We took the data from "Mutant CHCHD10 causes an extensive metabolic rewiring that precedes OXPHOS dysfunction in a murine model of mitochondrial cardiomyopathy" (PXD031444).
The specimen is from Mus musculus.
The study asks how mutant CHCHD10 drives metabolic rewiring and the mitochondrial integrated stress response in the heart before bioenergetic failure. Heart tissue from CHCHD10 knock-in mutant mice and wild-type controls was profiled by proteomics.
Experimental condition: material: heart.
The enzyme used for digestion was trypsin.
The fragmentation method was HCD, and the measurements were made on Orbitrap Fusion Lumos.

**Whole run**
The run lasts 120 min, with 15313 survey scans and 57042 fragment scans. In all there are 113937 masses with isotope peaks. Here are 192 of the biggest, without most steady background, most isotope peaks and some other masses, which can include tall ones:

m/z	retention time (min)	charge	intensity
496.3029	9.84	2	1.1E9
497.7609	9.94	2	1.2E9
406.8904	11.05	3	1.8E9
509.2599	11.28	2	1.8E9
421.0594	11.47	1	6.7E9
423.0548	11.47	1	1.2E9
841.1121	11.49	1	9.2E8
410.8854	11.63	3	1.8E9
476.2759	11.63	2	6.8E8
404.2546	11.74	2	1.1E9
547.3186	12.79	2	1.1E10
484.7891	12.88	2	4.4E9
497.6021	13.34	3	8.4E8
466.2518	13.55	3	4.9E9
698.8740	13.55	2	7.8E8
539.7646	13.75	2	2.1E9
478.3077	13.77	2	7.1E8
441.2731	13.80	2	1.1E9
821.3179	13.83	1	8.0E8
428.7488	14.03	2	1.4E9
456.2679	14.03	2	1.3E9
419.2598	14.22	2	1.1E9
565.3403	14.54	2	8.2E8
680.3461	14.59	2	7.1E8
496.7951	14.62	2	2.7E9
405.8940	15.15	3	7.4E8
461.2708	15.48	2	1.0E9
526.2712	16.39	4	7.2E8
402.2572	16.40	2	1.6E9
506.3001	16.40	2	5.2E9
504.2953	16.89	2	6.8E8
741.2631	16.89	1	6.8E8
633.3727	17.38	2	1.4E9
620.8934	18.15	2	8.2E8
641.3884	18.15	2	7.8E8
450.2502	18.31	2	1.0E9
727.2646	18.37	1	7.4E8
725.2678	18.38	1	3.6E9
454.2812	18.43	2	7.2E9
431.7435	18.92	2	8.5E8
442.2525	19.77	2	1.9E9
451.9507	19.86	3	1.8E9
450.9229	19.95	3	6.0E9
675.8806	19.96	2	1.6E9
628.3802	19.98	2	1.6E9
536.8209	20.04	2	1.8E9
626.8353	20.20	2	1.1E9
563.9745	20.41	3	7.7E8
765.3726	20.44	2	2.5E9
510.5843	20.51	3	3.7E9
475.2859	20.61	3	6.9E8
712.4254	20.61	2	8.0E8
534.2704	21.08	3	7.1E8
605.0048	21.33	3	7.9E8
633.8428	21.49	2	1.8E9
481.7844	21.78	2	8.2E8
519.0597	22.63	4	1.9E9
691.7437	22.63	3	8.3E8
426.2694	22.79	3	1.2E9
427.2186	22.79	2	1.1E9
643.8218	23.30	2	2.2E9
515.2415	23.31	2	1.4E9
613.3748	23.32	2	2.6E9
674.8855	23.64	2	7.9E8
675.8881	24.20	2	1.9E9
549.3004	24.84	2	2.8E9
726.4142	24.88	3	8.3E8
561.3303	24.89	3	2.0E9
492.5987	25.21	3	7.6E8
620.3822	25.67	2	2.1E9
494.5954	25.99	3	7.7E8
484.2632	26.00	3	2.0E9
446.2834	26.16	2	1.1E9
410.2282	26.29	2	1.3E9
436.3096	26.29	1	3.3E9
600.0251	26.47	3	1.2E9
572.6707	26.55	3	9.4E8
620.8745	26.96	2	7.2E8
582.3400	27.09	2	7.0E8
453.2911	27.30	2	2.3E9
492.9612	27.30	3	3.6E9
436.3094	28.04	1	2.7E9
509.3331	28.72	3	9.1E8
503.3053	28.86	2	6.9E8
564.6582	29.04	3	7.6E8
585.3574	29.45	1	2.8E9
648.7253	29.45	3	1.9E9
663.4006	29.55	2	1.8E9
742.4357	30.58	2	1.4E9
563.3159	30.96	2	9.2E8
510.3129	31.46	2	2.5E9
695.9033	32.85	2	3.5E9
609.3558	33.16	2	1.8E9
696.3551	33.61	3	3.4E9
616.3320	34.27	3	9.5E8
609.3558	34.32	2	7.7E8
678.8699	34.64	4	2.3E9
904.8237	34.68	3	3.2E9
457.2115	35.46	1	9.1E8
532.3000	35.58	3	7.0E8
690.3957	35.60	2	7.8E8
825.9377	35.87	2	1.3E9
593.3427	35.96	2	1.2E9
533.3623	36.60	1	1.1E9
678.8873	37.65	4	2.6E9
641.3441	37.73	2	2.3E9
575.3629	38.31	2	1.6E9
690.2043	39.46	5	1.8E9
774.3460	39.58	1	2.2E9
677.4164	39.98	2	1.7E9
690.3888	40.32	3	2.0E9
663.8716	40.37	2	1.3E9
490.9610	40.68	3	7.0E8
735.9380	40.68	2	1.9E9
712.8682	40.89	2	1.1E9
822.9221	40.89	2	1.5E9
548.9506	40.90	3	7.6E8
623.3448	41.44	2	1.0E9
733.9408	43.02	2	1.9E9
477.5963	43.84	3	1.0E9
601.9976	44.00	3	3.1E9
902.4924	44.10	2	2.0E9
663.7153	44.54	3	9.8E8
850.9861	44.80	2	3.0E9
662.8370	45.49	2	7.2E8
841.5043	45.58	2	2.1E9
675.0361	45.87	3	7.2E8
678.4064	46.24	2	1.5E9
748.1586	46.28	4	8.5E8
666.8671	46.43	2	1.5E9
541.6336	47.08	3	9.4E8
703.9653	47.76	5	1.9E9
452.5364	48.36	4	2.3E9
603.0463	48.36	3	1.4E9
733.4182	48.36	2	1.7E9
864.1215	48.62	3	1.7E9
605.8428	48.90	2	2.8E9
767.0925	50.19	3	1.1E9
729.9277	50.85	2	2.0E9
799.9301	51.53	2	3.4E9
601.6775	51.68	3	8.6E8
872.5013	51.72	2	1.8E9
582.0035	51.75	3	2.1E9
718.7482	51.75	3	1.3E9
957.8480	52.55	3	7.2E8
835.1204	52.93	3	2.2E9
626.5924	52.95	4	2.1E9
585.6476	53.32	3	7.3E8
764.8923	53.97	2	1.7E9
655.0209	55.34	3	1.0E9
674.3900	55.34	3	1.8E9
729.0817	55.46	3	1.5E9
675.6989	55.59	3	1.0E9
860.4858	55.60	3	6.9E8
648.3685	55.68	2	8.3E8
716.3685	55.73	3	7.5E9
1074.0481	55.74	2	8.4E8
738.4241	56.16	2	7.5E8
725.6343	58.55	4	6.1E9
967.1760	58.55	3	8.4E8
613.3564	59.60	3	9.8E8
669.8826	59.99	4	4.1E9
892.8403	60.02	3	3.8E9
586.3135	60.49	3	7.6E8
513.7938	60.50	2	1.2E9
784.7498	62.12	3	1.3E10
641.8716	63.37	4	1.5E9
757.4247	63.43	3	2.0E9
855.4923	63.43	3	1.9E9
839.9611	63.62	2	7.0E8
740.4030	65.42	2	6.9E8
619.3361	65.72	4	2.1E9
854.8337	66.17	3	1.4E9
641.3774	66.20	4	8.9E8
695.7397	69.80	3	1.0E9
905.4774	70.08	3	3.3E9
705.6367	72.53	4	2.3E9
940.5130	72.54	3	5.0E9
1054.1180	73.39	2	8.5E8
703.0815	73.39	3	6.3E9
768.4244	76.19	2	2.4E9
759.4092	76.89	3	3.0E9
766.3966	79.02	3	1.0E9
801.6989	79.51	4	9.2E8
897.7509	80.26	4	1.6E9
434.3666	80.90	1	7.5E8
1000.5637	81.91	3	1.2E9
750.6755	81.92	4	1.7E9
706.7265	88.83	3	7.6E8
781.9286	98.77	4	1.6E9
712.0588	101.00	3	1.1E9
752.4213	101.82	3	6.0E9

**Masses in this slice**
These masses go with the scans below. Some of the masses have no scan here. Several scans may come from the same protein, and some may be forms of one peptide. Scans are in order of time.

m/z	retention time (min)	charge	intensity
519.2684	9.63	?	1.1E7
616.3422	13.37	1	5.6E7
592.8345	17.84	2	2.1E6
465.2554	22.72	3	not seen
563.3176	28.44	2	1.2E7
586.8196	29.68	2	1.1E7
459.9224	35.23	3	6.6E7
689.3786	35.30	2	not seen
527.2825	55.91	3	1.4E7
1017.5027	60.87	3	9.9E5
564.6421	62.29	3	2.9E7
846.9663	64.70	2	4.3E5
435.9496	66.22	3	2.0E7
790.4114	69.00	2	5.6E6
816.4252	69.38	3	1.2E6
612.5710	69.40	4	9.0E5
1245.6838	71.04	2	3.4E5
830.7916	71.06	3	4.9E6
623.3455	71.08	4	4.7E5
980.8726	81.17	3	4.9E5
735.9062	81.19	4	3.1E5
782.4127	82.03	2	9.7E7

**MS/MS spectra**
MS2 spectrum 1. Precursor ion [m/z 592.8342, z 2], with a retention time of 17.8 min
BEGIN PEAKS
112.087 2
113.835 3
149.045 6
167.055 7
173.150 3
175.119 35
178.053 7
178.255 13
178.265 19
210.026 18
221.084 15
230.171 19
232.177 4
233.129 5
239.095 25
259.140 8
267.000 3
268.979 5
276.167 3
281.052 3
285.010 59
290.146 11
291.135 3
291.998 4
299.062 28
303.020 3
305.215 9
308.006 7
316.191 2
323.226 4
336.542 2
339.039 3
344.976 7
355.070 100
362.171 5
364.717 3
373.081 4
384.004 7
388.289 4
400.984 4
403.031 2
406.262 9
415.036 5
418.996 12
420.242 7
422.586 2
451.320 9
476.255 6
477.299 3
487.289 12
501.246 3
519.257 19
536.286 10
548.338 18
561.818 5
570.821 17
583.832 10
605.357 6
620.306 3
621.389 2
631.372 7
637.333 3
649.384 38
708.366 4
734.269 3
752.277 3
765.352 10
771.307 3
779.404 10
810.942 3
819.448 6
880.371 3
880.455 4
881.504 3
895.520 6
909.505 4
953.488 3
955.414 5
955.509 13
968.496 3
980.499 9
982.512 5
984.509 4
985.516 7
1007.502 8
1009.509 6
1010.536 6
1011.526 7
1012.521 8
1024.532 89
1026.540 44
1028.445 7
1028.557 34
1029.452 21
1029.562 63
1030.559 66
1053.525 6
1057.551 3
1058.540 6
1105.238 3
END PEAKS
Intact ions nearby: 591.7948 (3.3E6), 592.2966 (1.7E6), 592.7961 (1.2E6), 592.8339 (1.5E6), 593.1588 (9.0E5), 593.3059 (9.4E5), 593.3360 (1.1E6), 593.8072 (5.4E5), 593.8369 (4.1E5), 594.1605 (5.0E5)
Likeliest peptide: [TMTpro]-TAATPYTR
ID confidence: 99%
Alternatives: n/a
Ions assigned:
imm(R-NH3) 112.09
y1 175.12
y2-NH3 259.14
y2 276.17
whole tag 305.22
b1 406.26
b2 477.30
y4-NH3 519.26
y4 536.29
b3 548.34
parent-H2O++ 583.83
y5-NH3 620.31
a4 621.39
b4-H2O 631.37
y5 637.33
b4 649.38
y6 708.37
y7 779.40
a6 881.50
b6 909.51

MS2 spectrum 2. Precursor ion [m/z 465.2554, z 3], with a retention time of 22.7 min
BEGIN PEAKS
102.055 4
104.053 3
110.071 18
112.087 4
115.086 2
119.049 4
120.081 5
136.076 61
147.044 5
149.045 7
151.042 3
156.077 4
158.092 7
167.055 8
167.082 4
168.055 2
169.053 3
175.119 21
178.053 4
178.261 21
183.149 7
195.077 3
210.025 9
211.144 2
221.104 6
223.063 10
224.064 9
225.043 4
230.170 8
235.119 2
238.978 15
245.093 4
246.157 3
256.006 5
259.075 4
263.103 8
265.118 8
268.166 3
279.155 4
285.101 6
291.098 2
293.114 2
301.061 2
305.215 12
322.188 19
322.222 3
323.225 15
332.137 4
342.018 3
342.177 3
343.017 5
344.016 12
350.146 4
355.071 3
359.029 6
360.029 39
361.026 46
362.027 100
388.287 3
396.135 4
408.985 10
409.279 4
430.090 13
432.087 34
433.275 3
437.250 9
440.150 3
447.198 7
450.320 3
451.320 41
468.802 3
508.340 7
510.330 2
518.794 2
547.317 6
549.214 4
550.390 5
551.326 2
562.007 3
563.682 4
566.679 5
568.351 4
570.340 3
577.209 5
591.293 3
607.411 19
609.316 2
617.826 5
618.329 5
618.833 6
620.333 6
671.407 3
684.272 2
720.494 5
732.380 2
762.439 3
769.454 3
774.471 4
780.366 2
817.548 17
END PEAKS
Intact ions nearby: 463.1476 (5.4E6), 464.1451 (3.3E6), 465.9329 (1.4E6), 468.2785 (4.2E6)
Likeliest peptide: YEM[Oxidation]HPLGVK[TMTpro]
ID confidence: 95%
Alternatives: YEMH[Oxidation]PLGVK[TMTpro] - 5%
Ions assigned (top candidate):
imm(E) 102.06
imm(M) 104.05
imm(H) 110.07
imm(Y) 136.08
a2 265.12
internal PLG 268.17
b2 293.11
whole tag 305.22
y5++ 409.28
b3 440.15
y1 451.32
a4 549.21
y2 550.39
y7++ 551.33
b4 577.21
y3 607.41
y4 720.49
b7-CH4SO 780.37
y5 817.55

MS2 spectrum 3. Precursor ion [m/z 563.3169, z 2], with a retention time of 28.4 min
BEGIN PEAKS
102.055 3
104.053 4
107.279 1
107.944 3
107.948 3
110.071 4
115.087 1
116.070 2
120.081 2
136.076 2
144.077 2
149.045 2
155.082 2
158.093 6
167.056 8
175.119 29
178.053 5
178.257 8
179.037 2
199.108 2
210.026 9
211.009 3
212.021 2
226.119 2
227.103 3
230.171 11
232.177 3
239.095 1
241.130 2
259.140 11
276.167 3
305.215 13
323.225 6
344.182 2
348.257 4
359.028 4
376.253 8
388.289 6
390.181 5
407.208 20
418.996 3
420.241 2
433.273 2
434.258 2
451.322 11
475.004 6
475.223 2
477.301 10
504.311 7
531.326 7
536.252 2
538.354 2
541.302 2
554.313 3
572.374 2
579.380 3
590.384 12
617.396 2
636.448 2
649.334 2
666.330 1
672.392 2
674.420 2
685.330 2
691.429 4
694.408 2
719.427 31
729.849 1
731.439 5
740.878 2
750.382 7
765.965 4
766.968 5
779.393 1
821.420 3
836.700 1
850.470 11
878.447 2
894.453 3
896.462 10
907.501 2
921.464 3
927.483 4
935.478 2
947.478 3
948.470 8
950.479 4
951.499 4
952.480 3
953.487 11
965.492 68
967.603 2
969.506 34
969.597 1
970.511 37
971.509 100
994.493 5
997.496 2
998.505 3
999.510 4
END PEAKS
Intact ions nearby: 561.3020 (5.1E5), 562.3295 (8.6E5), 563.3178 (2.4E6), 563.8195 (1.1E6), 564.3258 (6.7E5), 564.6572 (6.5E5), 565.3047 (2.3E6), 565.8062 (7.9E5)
Likeliest peptide: [TMTpro]-ATIEMTR
ID confidence: 99%
Alternatives: n/a
Ions assigned:
imm(E) 102.06
imm(M) 104.05
y1-NH3 158.09
y1 175.12
y2-NH3 259.14
y2 276.17
whole tag 305.22
internal TIE 344.18
a1 348.26
b1 376.25
y3-NH3 390.18
y3 407.21
internal TIEM 475.22
b2 477.30
y4 536.25
parent-H2O++ 554.31
b3-H2O 572.37
b3 590.38
y5 649.33
a4 691.43
b4 719.43
y6 750.38
b5 850.47

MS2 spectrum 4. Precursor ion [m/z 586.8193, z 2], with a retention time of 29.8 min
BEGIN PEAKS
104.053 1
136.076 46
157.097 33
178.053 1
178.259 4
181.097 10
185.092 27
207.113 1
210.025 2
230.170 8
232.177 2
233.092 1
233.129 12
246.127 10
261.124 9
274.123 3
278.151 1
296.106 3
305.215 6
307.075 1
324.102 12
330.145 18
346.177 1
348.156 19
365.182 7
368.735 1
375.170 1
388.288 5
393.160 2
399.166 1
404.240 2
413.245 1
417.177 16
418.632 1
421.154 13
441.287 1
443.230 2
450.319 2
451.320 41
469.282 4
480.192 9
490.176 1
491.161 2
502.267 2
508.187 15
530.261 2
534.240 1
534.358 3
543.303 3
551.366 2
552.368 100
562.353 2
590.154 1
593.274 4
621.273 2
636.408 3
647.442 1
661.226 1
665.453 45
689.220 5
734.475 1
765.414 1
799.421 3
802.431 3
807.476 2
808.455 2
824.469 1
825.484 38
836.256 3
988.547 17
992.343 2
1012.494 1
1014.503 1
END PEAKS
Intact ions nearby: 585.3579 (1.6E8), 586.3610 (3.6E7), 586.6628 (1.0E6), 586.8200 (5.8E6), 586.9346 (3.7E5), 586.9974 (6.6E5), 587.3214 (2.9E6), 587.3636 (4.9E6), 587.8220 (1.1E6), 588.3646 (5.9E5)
Likeliest peptide: SPYC[Carbamidomethyl]ITK[TMTpro]
ID confidence: 99%
Alternatives: n/a
Ions assigned:
imm(Y) 136.08
a2 157.10
b2 185.09
internal PY-CO 233.13
internal C[Carbamidomethyl]I-CO 246.13
internal PY 261.12
internal C[Carbamidomethyl]I 274.12
internal YC[Carbamidomethyl]-CO 296.11
whole tag 305.22
internal YC[Carbamidomethyl] 324.10
b3-H2O 330.15
b3 348.16
internal C[Carbamidomethyl]IT 375.17
y4-H2O++ 404.24
y4++ 413.25
internal PYC[Carbamidomethyl] 421.15
y1 451.32
a4 480.19
b4-H2O 490.18
b4 508.19
internal PYC[Carbamidomethyl]I 534.24
y2-H2O 534.36
y6++ 543.30
y2 552.37
a5 593.27
b5 621.27
y3-H2O 647.44
y3 665.45
y4-H2O 807.48
y4-NH3 808.46
y4 825.48
y5 988.55

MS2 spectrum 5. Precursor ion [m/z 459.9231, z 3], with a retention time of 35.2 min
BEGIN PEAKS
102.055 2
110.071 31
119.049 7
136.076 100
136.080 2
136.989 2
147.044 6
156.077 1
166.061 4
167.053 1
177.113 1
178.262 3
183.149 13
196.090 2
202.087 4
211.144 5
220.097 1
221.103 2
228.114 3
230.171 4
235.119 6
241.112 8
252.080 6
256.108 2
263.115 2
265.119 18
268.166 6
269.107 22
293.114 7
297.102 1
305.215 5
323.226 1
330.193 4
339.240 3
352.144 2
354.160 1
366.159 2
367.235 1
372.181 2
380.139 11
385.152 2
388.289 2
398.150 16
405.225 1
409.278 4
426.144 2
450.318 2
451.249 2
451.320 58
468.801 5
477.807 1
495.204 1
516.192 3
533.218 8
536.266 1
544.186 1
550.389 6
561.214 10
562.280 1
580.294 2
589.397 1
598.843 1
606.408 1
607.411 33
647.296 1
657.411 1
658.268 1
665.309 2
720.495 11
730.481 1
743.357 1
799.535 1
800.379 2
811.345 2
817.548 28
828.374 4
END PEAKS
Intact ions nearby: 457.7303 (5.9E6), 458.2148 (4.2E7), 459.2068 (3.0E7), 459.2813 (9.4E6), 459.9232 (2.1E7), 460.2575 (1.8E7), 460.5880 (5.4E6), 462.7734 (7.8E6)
Relative to scan 2, this peptide measures about 16.00 Da lighter. Recurring here: scan 2's b2, y1, y2, y3, y4, y5 and y5++. Shifted by that mass: scan 2's b4 to 561.21.
Likeliest peptide: YEMHPLGVK[TMTpro]
ID confidence: 99%
Alternatives: n/a
Ions assigned:
imm(E) 102.06
imm(H) 110.07
imm(Y) 136.08
internal PL-CO 183.15
internal PL 211.14
internal HP 235.12
internal MH-CO 241.11
a2 265.12
internal PLG 268.17
internal MH 269.11
b2 293.11
whole tag 305.22
internal MHP 366.16
internal PLGV 367.24
internal EMH-H2O 380.14
internal EMH 398.15
internal HPLG 405.23
y5++ 409.28
y1 451.32
y6++ 477.81
internal EMHP 495.20
a4 533.22
y2 550.39
b4 561.21
y3-H2O 589.40
y8-H2O++ 598.84
y3 607.41
b5 658.27
y4 720.50
a7 800.38
y5 817.55
b7 828.37

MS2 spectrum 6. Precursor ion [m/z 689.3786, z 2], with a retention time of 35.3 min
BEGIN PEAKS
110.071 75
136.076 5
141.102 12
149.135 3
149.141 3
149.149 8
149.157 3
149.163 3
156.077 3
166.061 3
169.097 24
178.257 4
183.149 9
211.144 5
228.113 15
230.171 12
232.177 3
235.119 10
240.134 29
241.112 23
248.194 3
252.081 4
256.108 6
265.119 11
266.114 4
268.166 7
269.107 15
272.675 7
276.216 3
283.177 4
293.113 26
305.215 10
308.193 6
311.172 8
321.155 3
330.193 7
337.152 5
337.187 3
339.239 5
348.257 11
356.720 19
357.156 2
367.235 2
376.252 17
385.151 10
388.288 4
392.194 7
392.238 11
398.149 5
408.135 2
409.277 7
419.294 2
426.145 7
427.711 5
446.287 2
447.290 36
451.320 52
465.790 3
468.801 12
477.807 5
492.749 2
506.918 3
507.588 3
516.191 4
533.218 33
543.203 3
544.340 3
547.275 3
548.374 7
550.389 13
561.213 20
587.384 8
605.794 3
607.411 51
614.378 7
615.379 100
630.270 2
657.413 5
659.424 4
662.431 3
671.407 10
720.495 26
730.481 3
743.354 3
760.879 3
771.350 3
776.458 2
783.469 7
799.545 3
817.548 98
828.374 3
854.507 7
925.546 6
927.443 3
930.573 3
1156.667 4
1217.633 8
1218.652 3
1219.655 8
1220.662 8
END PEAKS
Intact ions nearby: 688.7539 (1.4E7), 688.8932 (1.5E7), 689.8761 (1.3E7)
Same neutral mass as scan 5, in a different charge state and at about the same time. The peaks in common include that scan's b7, y1, y2, y3, y4, y5, y5++ and y6++.
Likeliest peptide: YEMHPLGVK[TMTpro]
ID confidence: 99%
Alternatives: n/a
Ions assigned:
imm(H) 110.07
imm(Y) 136.08
a2 265.12
internal PLG 268.17
b2 293.11
whole tag 305.22
internal PLGV 367.24
internal EMH 398.15
y5++ 409.28
y1 451.32
y6++ 477.81
a4 533.22
b4-H2O 543.20
y2 550.39
b4 561.21
y3 607.41
y4 720.50
a6 743.35
b6 771.35
y5 817.55
b7 828.37
b8 927.44

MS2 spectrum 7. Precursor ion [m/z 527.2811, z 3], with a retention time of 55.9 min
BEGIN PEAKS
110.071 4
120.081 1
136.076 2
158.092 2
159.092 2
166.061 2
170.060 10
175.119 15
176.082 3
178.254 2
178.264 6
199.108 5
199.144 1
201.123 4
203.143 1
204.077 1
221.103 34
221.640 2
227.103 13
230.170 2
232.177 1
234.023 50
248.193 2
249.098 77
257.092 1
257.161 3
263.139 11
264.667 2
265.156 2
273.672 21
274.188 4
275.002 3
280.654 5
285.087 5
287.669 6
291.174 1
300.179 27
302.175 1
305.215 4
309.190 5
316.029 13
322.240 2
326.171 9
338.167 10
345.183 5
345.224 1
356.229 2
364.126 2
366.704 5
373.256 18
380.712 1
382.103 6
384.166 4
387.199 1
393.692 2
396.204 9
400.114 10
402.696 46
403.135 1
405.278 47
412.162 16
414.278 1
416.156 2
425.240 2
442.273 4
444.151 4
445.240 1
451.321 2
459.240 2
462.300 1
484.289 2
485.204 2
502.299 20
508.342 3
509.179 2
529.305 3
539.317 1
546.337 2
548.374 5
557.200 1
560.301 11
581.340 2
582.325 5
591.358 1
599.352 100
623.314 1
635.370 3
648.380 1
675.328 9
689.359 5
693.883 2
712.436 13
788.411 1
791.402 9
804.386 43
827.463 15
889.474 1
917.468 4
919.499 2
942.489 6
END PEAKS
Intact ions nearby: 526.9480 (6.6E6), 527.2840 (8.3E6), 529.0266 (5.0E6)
Likeliest peptide: [TMTpro]-M[Oxidation]WDDLPEVVR
ID confidence: 90%
Alternatives: n/a
Ions assigned:
y1-NH3 158.09
imm(W) 159.09
y1 175.12
y2-NH3 257.16
y2 274.19
y5-H2O++ 291.17
y5++ 300.18
whole tag 305.22
internal DLP 326.17
y3-NH3 356.23
y3 373.26
internal PEVV 425.24
y4-H2O 484.29
y4 502.30
y5-H2O 581.34
y5-NH3 582.33
y5 599.35
b3-CH4SO 689.36
y6 712.44
b4-CH4SO 804.39
y7 827.46
b5-CH4SO 917.47
y8 942.49

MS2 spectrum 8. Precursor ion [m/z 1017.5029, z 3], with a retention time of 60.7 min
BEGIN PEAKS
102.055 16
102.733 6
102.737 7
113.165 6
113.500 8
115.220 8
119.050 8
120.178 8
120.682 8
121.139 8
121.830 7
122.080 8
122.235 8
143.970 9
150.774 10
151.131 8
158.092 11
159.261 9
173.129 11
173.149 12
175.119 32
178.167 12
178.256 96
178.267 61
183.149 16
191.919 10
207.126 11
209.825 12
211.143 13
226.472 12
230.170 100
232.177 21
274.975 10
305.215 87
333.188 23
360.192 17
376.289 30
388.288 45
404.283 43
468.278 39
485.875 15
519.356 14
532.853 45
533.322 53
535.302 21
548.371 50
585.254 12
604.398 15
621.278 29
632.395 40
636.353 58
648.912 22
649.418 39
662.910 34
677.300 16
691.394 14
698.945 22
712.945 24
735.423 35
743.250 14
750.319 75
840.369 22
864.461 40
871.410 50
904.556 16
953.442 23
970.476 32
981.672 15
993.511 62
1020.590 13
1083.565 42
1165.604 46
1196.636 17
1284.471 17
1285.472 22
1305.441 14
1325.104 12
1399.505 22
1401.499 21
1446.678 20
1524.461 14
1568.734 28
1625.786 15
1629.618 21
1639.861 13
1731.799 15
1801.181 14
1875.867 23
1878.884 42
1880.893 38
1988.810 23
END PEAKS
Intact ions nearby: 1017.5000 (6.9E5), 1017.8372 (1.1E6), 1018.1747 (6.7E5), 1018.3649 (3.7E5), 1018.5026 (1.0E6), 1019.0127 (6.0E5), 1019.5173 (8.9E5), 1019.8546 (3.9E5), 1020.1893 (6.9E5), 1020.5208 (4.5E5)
Likeliest peptide: [TMTpro]-VEVK[TMTpro]PYVLDDQMC[Carbamidomethyl]DEC[Carbamidomethyl]QGTR
ID confidence: 99%
Alternatives: n/a
Ions assigned:
imm(E) 102.06
y1-NH3 158.09
y1 175.12
whole tag 305.22
y3 333.19
internal PYV 360.19
a1 376.29
b1 404.28
b4++ 532.85
b2 533.32
a3 604.40
y5 621.28
b3 632.40
b6++ 662.91
y6 750.32
y10 1284.47
y10 isotope 1285.47
y11 1399.51

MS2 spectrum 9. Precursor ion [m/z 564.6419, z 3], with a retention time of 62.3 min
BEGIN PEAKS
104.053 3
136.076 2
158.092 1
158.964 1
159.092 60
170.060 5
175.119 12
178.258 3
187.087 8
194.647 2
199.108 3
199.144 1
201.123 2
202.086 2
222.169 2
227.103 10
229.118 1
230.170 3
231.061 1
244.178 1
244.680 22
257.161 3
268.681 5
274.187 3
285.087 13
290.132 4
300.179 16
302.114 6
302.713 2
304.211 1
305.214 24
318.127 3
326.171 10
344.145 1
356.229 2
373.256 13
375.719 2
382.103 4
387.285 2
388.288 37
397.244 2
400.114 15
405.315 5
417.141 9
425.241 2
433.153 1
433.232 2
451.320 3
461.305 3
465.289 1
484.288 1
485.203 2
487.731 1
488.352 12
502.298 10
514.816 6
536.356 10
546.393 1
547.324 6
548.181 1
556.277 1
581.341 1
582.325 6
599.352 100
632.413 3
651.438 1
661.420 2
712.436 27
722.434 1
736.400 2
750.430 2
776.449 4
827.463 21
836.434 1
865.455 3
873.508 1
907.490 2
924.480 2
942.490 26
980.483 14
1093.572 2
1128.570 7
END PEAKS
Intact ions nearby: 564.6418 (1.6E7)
Against scan 7, the neutral mass is about 112.08 Da heavier. The peaks in common include that scan's y2, y3, y4, y5, y5++, y6, y7 and y8.
Likeliest peptide: K[TMTpro]MWDDLPEVVR
ID confidence: 60%
Alternatives: [TMTpro]-KMWDDLPEVVR - 40%
Ions assigned (top candidate):
imm(M) 104.05
y1-NH3 158.09
imm(W) 159.09
y1 175.12
internal PE-CO 199.11
internal VV 199.14
internal DL-CO 201.12
internal PE 227.10
internal DL 229.12
internal DD 231.06
y2-NH3 257.16
y2 274.19
internal MW-CO 290.13
y5++ 300.18
internal WD 302.11
whole tag 305.21
internal MW 318.13
internal DLP 326.17
internal DDL 344.15
y3-NH3 356.23
y3 373.26
b3++ 375.72
a1 405.32
internal WDD 417.14
internal PEVV 425.24
internal MWD 433.15
b4++ 433.23
y4-H2O 484.29
y4 502.30
a2 536.36
b2-NH3 547.32
internal MWDD 548.18
y9-NH3++ 556.28
y5-H2O 581.34
y5-NH3 582.33
y5 599.35
y6 712.44
a3 722.43
b3 750.43
y7 827.46
b4 865.46
y8-H2O 924.48
y8 942.49
b5 980.48
b6 1093.57
y9 1128.57

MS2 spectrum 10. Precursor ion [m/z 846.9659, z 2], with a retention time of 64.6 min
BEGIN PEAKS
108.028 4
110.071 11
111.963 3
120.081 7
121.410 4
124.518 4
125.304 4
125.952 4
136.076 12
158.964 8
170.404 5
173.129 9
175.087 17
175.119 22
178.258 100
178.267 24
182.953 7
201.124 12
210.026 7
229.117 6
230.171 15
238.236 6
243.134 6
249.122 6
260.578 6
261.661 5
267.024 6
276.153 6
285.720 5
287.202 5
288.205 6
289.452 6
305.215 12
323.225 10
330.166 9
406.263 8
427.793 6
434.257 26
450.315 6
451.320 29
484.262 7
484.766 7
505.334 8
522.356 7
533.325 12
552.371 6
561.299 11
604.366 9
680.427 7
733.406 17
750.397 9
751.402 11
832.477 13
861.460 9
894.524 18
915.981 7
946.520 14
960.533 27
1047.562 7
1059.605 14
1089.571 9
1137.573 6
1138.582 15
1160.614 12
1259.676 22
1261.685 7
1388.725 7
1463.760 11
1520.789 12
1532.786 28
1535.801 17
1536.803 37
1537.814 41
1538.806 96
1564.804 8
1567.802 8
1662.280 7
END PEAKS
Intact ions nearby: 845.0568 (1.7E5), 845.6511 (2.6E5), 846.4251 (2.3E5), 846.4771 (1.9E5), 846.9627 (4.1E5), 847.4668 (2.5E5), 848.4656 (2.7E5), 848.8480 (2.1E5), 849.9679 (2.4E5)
Likeliest peptide: [TMTpro]-EVAEVNLW[Oxidation]GTVR
ID confidence: 85%
Alternatives: n/a
Ions assigned:
y1 175.12
whole tag 305.22
a1 406.26
b1 434.26
a2 505.33
b2 533.33
b3 604.37
b4 733.41
b5 832.48
y7 861.46
b6 946.52
y8 960.53
b7 1059.61
y9 1089.57
y10 1160.61
y11 1259.68
b8 1261.69

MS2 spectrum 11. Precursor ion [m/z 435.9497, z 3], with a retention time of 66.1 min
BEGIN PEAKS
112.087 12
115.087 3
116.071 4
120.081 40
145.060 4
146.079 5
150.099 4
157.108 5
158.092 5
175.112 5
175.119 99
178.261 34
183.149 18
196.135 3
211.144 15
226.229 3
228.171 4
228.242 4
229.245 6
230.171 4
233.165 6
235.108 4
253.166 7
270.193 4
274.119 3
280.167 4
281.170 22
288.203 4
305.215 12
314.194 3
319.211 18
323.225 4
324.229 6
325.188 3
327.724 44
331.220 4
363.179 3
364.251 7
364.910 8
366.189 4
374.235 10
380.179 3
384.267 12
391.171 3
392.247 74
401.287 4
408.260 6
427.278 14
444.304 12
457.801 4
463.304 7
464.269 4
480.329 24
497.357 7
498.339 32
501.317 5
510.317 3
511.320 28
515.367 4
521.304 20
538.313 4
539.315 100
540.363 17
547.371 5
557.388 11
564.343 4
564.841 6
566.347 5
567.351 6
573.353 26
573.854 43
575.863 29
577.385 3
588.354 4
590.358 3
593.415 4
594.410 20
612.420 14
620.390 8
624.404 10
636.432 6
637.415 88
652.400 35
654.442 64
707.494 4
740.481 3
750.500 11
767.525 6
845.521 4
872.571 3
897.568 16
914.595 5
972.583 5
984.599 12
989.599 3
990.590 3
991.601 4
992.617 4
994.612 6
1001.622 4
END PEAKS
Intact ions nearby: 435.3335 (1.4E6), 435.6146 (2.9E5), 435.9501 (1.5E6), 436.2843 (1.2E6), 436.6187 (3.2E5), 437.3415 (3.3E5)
Likeliest peptide: [TMTpro]-SFLPLLRR
ID confidence: 99%
Alternatives: n/a
Ions assigned:
imm(R-NH3) 112.09
imm(F) 120.08
y1-H2O 157.11
y1-NH3 158.09
y1 175.12
internal LP-CO 183.15
internal LP 211.14
internal LR 270.19
whole tag 305.22
y2-NH3 314.19
y5-NH3++ 319.21
internal LPL 324.23
y5++ 327.72
y2 331.22
a1 364.25
y6++ 384.27
b1 392.25
y3-NH3 427.28
y3 444.30
y7++ 457.80
internal PLLR 480.33
a2 511.32
b2-H2O 521.30
b2 539.32
y4-NH3 540.36
y4 557.39
a3 624.40
y5-NH3 637.42
b3 652.40
y5 654.44
y6-NH3 750.50
y6 767.53
y7-NH3 897.57
y7 914.60

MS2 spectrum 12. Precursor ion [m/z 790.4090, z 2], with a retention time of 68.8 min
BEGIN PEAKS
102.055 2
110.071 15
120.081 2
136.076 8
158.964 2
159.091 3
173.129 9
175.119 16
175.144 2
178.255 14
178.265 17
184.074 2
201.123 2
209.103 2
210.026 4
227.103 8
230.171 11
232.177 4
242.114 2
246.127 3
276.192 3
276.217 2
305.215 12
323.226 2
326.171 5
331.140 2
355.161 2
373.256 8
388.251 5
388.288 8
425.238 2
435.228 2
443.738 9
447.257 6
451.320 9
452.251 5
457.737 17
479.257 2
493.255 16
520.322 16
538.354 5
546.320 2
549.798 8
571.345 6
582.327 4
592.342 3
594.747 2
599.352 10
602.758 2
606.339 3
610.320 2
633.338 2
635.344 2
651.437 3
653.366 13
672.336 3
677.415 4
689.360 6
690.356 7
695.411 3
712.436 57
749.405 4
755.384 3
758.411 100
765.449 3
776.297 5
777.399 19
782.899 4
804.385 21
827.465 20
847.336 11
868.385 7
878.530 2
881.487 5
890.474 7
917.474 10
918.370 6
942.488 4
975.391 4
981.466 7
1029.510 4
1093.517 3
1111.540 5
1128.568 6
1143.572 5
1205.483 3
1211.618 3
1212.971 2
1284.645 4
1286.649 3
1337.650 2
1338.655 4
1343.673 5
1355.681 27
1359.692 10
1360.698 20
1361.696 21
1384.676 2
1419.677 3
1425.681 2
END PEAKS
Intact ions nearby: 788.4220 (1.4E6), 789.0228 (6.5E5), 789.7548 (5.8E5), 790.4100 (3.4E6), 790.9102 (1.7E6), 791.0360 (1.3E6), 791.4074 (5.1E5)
The same neutral mass as scan 7, in a different charge state, but 13 min later. Shared peaks include scan 7's y1, y3, y5, y6, y7 and y8.
Likeliest peptide: [TMTpro]-M[Oxidation]WDDLPEVVR
ID confidence: 99%
Alternatives: n/a
Ions assigned:
imm(E) 102.06
imm(W) 159.09
y1 175.12
whole tag 305.22
y3 373.26
b1 452.25
y5-NH3 582.33
y5 599.35
b3-CH4SO 689.36
y6-NH3 695.41
y6 712.44
parent-CH4SO++ 758.41
b4-CH4SO 804.39
y7 827.47
b4 868.39
b5-CH4SO 917.47
y8 942.49
b5 981.47
y9-NH3 1111.54
y9 1128.57
b7-CH4SO 1143.57

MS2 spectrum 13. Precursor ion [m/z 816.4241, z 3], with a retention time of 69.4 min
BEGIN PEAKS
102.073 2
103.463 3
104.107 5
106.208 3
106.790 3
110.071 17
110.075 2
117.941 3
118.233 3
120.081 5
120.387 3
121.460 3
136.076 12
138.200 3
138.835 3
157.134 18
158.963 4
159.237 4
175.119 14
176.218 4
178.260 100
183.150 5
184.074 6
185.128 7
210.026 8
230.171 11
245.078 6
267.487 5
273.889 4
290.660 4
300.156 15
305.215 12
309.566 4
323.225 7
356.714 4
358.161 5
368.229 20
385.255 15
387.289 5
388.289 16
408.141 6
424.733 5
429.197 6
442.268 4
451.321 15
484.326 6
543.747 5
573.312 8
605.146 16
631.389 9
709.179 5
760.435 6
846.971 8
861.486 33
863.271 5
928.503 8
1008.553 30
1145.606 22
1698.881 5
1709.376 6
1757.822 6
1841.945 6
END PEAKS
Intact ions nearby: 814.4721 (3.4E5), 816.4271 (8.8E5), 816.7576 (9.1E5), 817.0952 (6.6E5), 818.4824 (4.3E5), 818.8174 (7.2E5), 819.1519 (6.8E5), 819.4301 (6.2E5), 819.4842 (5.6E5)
Likeliest peptide: ALDEYYDK[TMTpro]HFTEFVPLR
ID confidence: 99%
Alternatives: n/a
Ions assigned:
imm(H) 110.07
imm(F) 120.08
imm(Y) 136.08
a2 157.13
y1 175.12
b2 185.13
internal DE 245.08
b3 300.16
whole tag 305.22
internal LDE 358.16
y3-NH3 368.23
y3 385.26
internal DEY 408.14
b4 429.20
y4 484.33
y9++ 573.31
y5 631.39
y6 760.44
y11++ 846.97
y7 861.49
y12++ 928.50
y8 1008.55
y9 1145.61

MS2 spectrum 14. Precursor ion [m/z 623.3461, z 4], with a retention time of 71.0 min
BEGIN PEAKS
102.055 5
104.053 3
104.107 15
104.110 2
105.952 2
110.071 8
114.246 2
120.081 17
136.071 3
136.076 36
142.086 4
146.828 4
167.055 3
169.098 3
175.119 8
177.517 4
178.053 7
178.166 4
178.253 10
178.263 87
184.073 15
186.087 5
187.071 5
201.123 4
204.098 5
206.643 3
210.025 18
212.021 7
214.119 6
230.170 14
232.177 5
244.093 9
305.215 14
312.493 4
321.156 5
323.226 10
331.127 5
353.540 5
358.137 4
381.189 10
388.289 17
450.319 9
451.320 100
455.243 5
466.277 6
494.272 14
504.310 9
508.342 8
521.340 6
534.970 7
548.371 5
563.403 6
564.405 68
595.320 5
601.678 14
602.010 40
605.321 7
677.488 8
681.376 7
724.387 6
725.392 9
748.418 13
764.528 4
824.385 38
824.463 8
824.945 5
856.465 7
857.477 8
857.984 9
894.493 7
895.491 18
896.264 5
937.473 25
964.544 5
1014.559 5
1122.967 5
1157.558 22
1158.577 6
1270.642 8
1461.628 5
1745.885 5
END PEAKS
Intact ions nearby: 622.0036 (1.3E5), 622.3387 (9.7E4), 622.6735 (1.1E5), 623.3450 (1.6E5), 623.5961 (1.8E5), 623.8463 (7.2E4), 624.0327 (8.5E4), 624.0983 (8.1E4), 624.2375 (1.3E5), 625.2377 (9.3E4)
Likeliest peptide: VGSHITGGDIYGIVNENSLIK[TMTpro]
ID confidence: 99%
Alternatives: n/a
Ions assigned:
imm(E) 102.06
imm(H) 110.07
imm(Y) 136.08
whole tag 305.22
internal ENS 331.13
internal NEN 358.14
b4 381.19
y1 451.32
a5 466.28
b5 494.27
y6++ 504.31
y2 564.41
b6 595.32
y3 677.49
y4 764.53
b9 824.39
b10 937.47
b12 1157.56
b13 1270.64

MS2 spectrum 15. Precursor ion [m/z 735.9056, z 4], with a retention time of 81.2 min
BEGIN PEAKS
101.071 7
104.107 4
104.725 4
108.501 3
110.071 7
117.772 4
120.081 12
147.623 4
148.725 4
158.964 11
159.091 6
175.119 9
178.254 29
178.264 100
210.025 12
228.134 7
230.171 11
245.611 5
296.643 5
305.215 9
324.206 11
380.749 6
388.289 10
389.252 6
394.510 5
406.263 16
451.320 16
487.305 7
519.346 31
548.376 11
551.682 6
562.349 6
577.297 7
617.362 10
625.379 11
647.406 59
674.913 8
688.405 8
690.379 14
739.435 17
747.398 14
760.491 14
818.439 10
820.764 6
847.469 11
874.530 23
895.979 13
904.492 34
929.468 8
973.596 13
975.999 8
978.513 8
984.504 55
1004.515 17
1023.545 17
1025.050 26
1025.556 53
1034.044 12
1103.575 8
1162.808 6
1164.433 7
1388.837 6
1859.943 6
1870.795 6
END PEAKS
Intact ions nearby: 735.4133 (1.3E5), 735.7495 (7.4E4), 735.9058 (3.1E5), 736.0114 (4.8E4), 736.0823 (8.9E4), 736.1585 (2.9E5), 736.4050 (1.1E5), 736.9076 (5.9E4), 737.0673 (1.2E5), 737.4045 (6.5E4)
Likeliest peptide: [TMTpro]-TIQLNVC[Carbamidomethyl]NSEEVEK[TMTpro]AVETIR
ID confidence: 99%
Alternatives: n/a
Ions assigned:
imm(Q) 101.07
y1 175.12
internal LN 228.13
whole tag 305.22
y3 389.25
b1 406.26
b2 519.35
y5 617.36
y8++ 625.38
b3 647.41
y9++ 674.91
y6 688.41
y10++ 739.44
b4 760.49
y12++ 847.47
b5 874.53
y13-NH3++ 895.98
y13++ 904.49
b6 973.60
y14-NH3++ 976.00
y14++ 984.50
y15++ 1034.04

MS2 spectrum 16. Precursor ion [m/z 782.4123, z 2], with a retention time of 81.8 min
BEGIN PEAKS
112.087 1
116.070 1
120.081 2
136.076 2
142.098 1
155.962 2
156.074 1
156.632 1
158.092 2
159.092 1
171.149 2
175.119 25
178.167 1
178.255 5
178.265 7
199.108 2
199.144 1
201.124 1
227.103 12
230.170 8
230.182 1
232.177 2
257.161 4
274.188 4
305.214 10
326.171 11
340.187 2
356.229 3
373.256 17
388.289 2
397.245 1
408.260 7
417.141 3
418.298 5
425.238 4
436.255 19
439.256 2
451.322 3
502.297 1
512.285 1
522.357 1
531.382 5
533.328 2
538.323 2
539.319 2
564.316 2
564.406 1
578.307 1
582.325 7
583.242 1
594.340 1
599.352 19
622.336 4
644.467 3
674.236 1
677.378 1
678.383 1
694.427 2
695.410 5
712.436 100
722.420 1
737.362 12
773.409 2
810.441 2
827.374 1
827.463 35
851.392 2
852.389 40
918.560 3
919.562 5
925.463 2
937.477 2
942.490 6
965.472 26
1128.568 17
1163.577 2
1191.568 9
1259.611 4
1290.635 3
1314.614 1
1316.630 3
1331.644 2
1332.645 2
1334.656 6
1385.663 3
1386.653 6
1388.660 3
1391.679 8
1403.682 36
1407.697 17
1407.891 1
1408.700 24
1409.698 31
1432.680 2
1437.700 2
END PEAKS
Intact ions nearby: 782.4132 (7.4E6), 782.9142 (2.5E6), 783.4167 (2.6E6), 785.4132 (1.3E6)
Compared with scan 12, the neutral mass is about 15.99 Da lighter. Recurring here: scan 12's y1, y3, y5, y6, y7, y8 and y9. Shifted by that mass: that scan's b1 to 436.26, b4 to 852.39, b5 to 965.47.
Likeliest peptide: [TMTpro]-MWDDLPEVVR
ID confidence: 99%
Alternatives: n/a
Ions assigned:
imm(R-NH3) 112.09
y1-NH3 158.09
imm(W) 159.09
internal VV-CO 171.15
y1 175.12
internal PE-CO 199.11
internal VV 199.14
internal PE 227.10
y2-NH3 257.16
y2 274.19
whole tag 305.21
internal DLP 326.17
internal LPE 340.19
y3-NH3 356.23
y3 373.26
a1 408.26
internal WDD 417.14
internal PEVV 425.24
b1 436.26
internal LPEV 439.26
y4 502.30
y5-NH3 582.33
a2 594.34
y5 599.35
b2 622.34
y6-H2O 694.43
y6-NH3 695.41
y6 712.44
b3 737.36
parent-H2O++ 773.41
y7-NH3 810.44
y7 827.46
b4 852.39
y8-NH3 925.46
a5 937.48
y8 942.49
b5 965.47
y9 1128.57
a7 1163.58
b7 1191.57
b8 1290.64

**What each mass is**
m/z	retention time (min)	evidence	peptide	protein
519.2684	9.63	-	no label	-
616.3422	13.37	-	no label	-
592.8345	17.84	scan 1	[TMTpro]-TAATPYTR	Bdh1
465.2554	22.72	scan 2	YEM[Oxidation]HPLGVK[TMTpro] (site uncertain)	Bdh1
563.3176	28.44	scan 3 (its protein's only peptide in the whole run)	[TMTpro]-ATIEMTR	Oxa1l (rests on one peptide)
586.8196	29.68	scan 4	SPYC[Carbamidomethyl]ITK[TMTpro]	Bdh1
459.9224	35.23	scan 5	YEMHPLGVK[TMTpro]	Bdh1
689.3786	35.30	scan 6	YEMHPLGVK[TMTpro]	Bdh1
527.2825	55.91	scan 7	[TMTpro]-M[Oxidation]WDDLPEVVR	Bdh1
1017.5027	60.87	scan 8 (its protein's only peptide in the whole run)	[TMTpro]-VEVK[TMTpro]PYVLDDQMC[Carbamidomethyl]DEC[Carbamidomethyl]QGTR	Cpeb3 (rests on one peptide)
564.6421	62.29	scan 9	K[TMTpro]MWDDLPEVVR (site uncertain)	Bdh1
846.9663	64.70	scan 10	[TMTpro]-EVAEVNLW[Oxidation]GTVR	Bdh1
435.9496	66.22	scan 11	[TMTpro]-SFLPLLRR	Bdh1
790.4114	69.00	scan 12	[TMTpro]-M[Oxidation]WDDLPEVVR	Bdh1
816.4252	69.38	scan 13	ALDEYYDK[TMTpro]HFTEFVPLR	Atp6v1a
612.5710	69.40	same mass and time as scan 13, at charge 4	ALDEYYDK[TMTpro]HFTEFVPLR	Atp6v1a
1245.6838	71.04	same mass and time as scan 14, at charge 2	VGSHITGGDIYGIVNENSLIK[TMTpro]	Atp6v1a
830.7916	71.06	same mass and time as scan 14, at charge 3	VGSHITGGDIYGIVNENSLIK[TMTpro]	Atp6v1a
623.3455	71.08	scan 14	VGSHITGGDIYGIVNENSLIK[TMTpro]	Atp6v1a
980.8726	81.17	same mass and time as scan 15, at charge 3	[TMTpro]-TIQLNVC[Carbamidomethyl]NSEEVEK[TMTpro]AVETIR	Bdh1
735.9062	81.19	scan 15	[TMTpro]-TIQLNVC[Carbamidomethyl]NSEEVEK[TMTpro]AVETIR	Bdh1
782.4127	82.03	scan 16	[TMTpro]-MWDDLPEVVR	Bdh1

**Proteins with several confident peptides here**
- Scans 1, 2, 4, 5, 6, 7, 9, 10, 11, 12, 15 and 16: 8 peptides of D-beta-hydroxybutyrate dehydrogenase, mitochondrial (Bdh1, Q80XN0). These scans cover residues 109-128, 163-174, 178-185, 206-212, 224-232, 259-269 and 307-314 of its 343 residues.
- Scans 13 and 14: 2 peptides of V-type proton ATPase catalytic subunit A (Atp6v1a, P50516). These scans cover residues 143-163 and 460-476 of its 617 residues.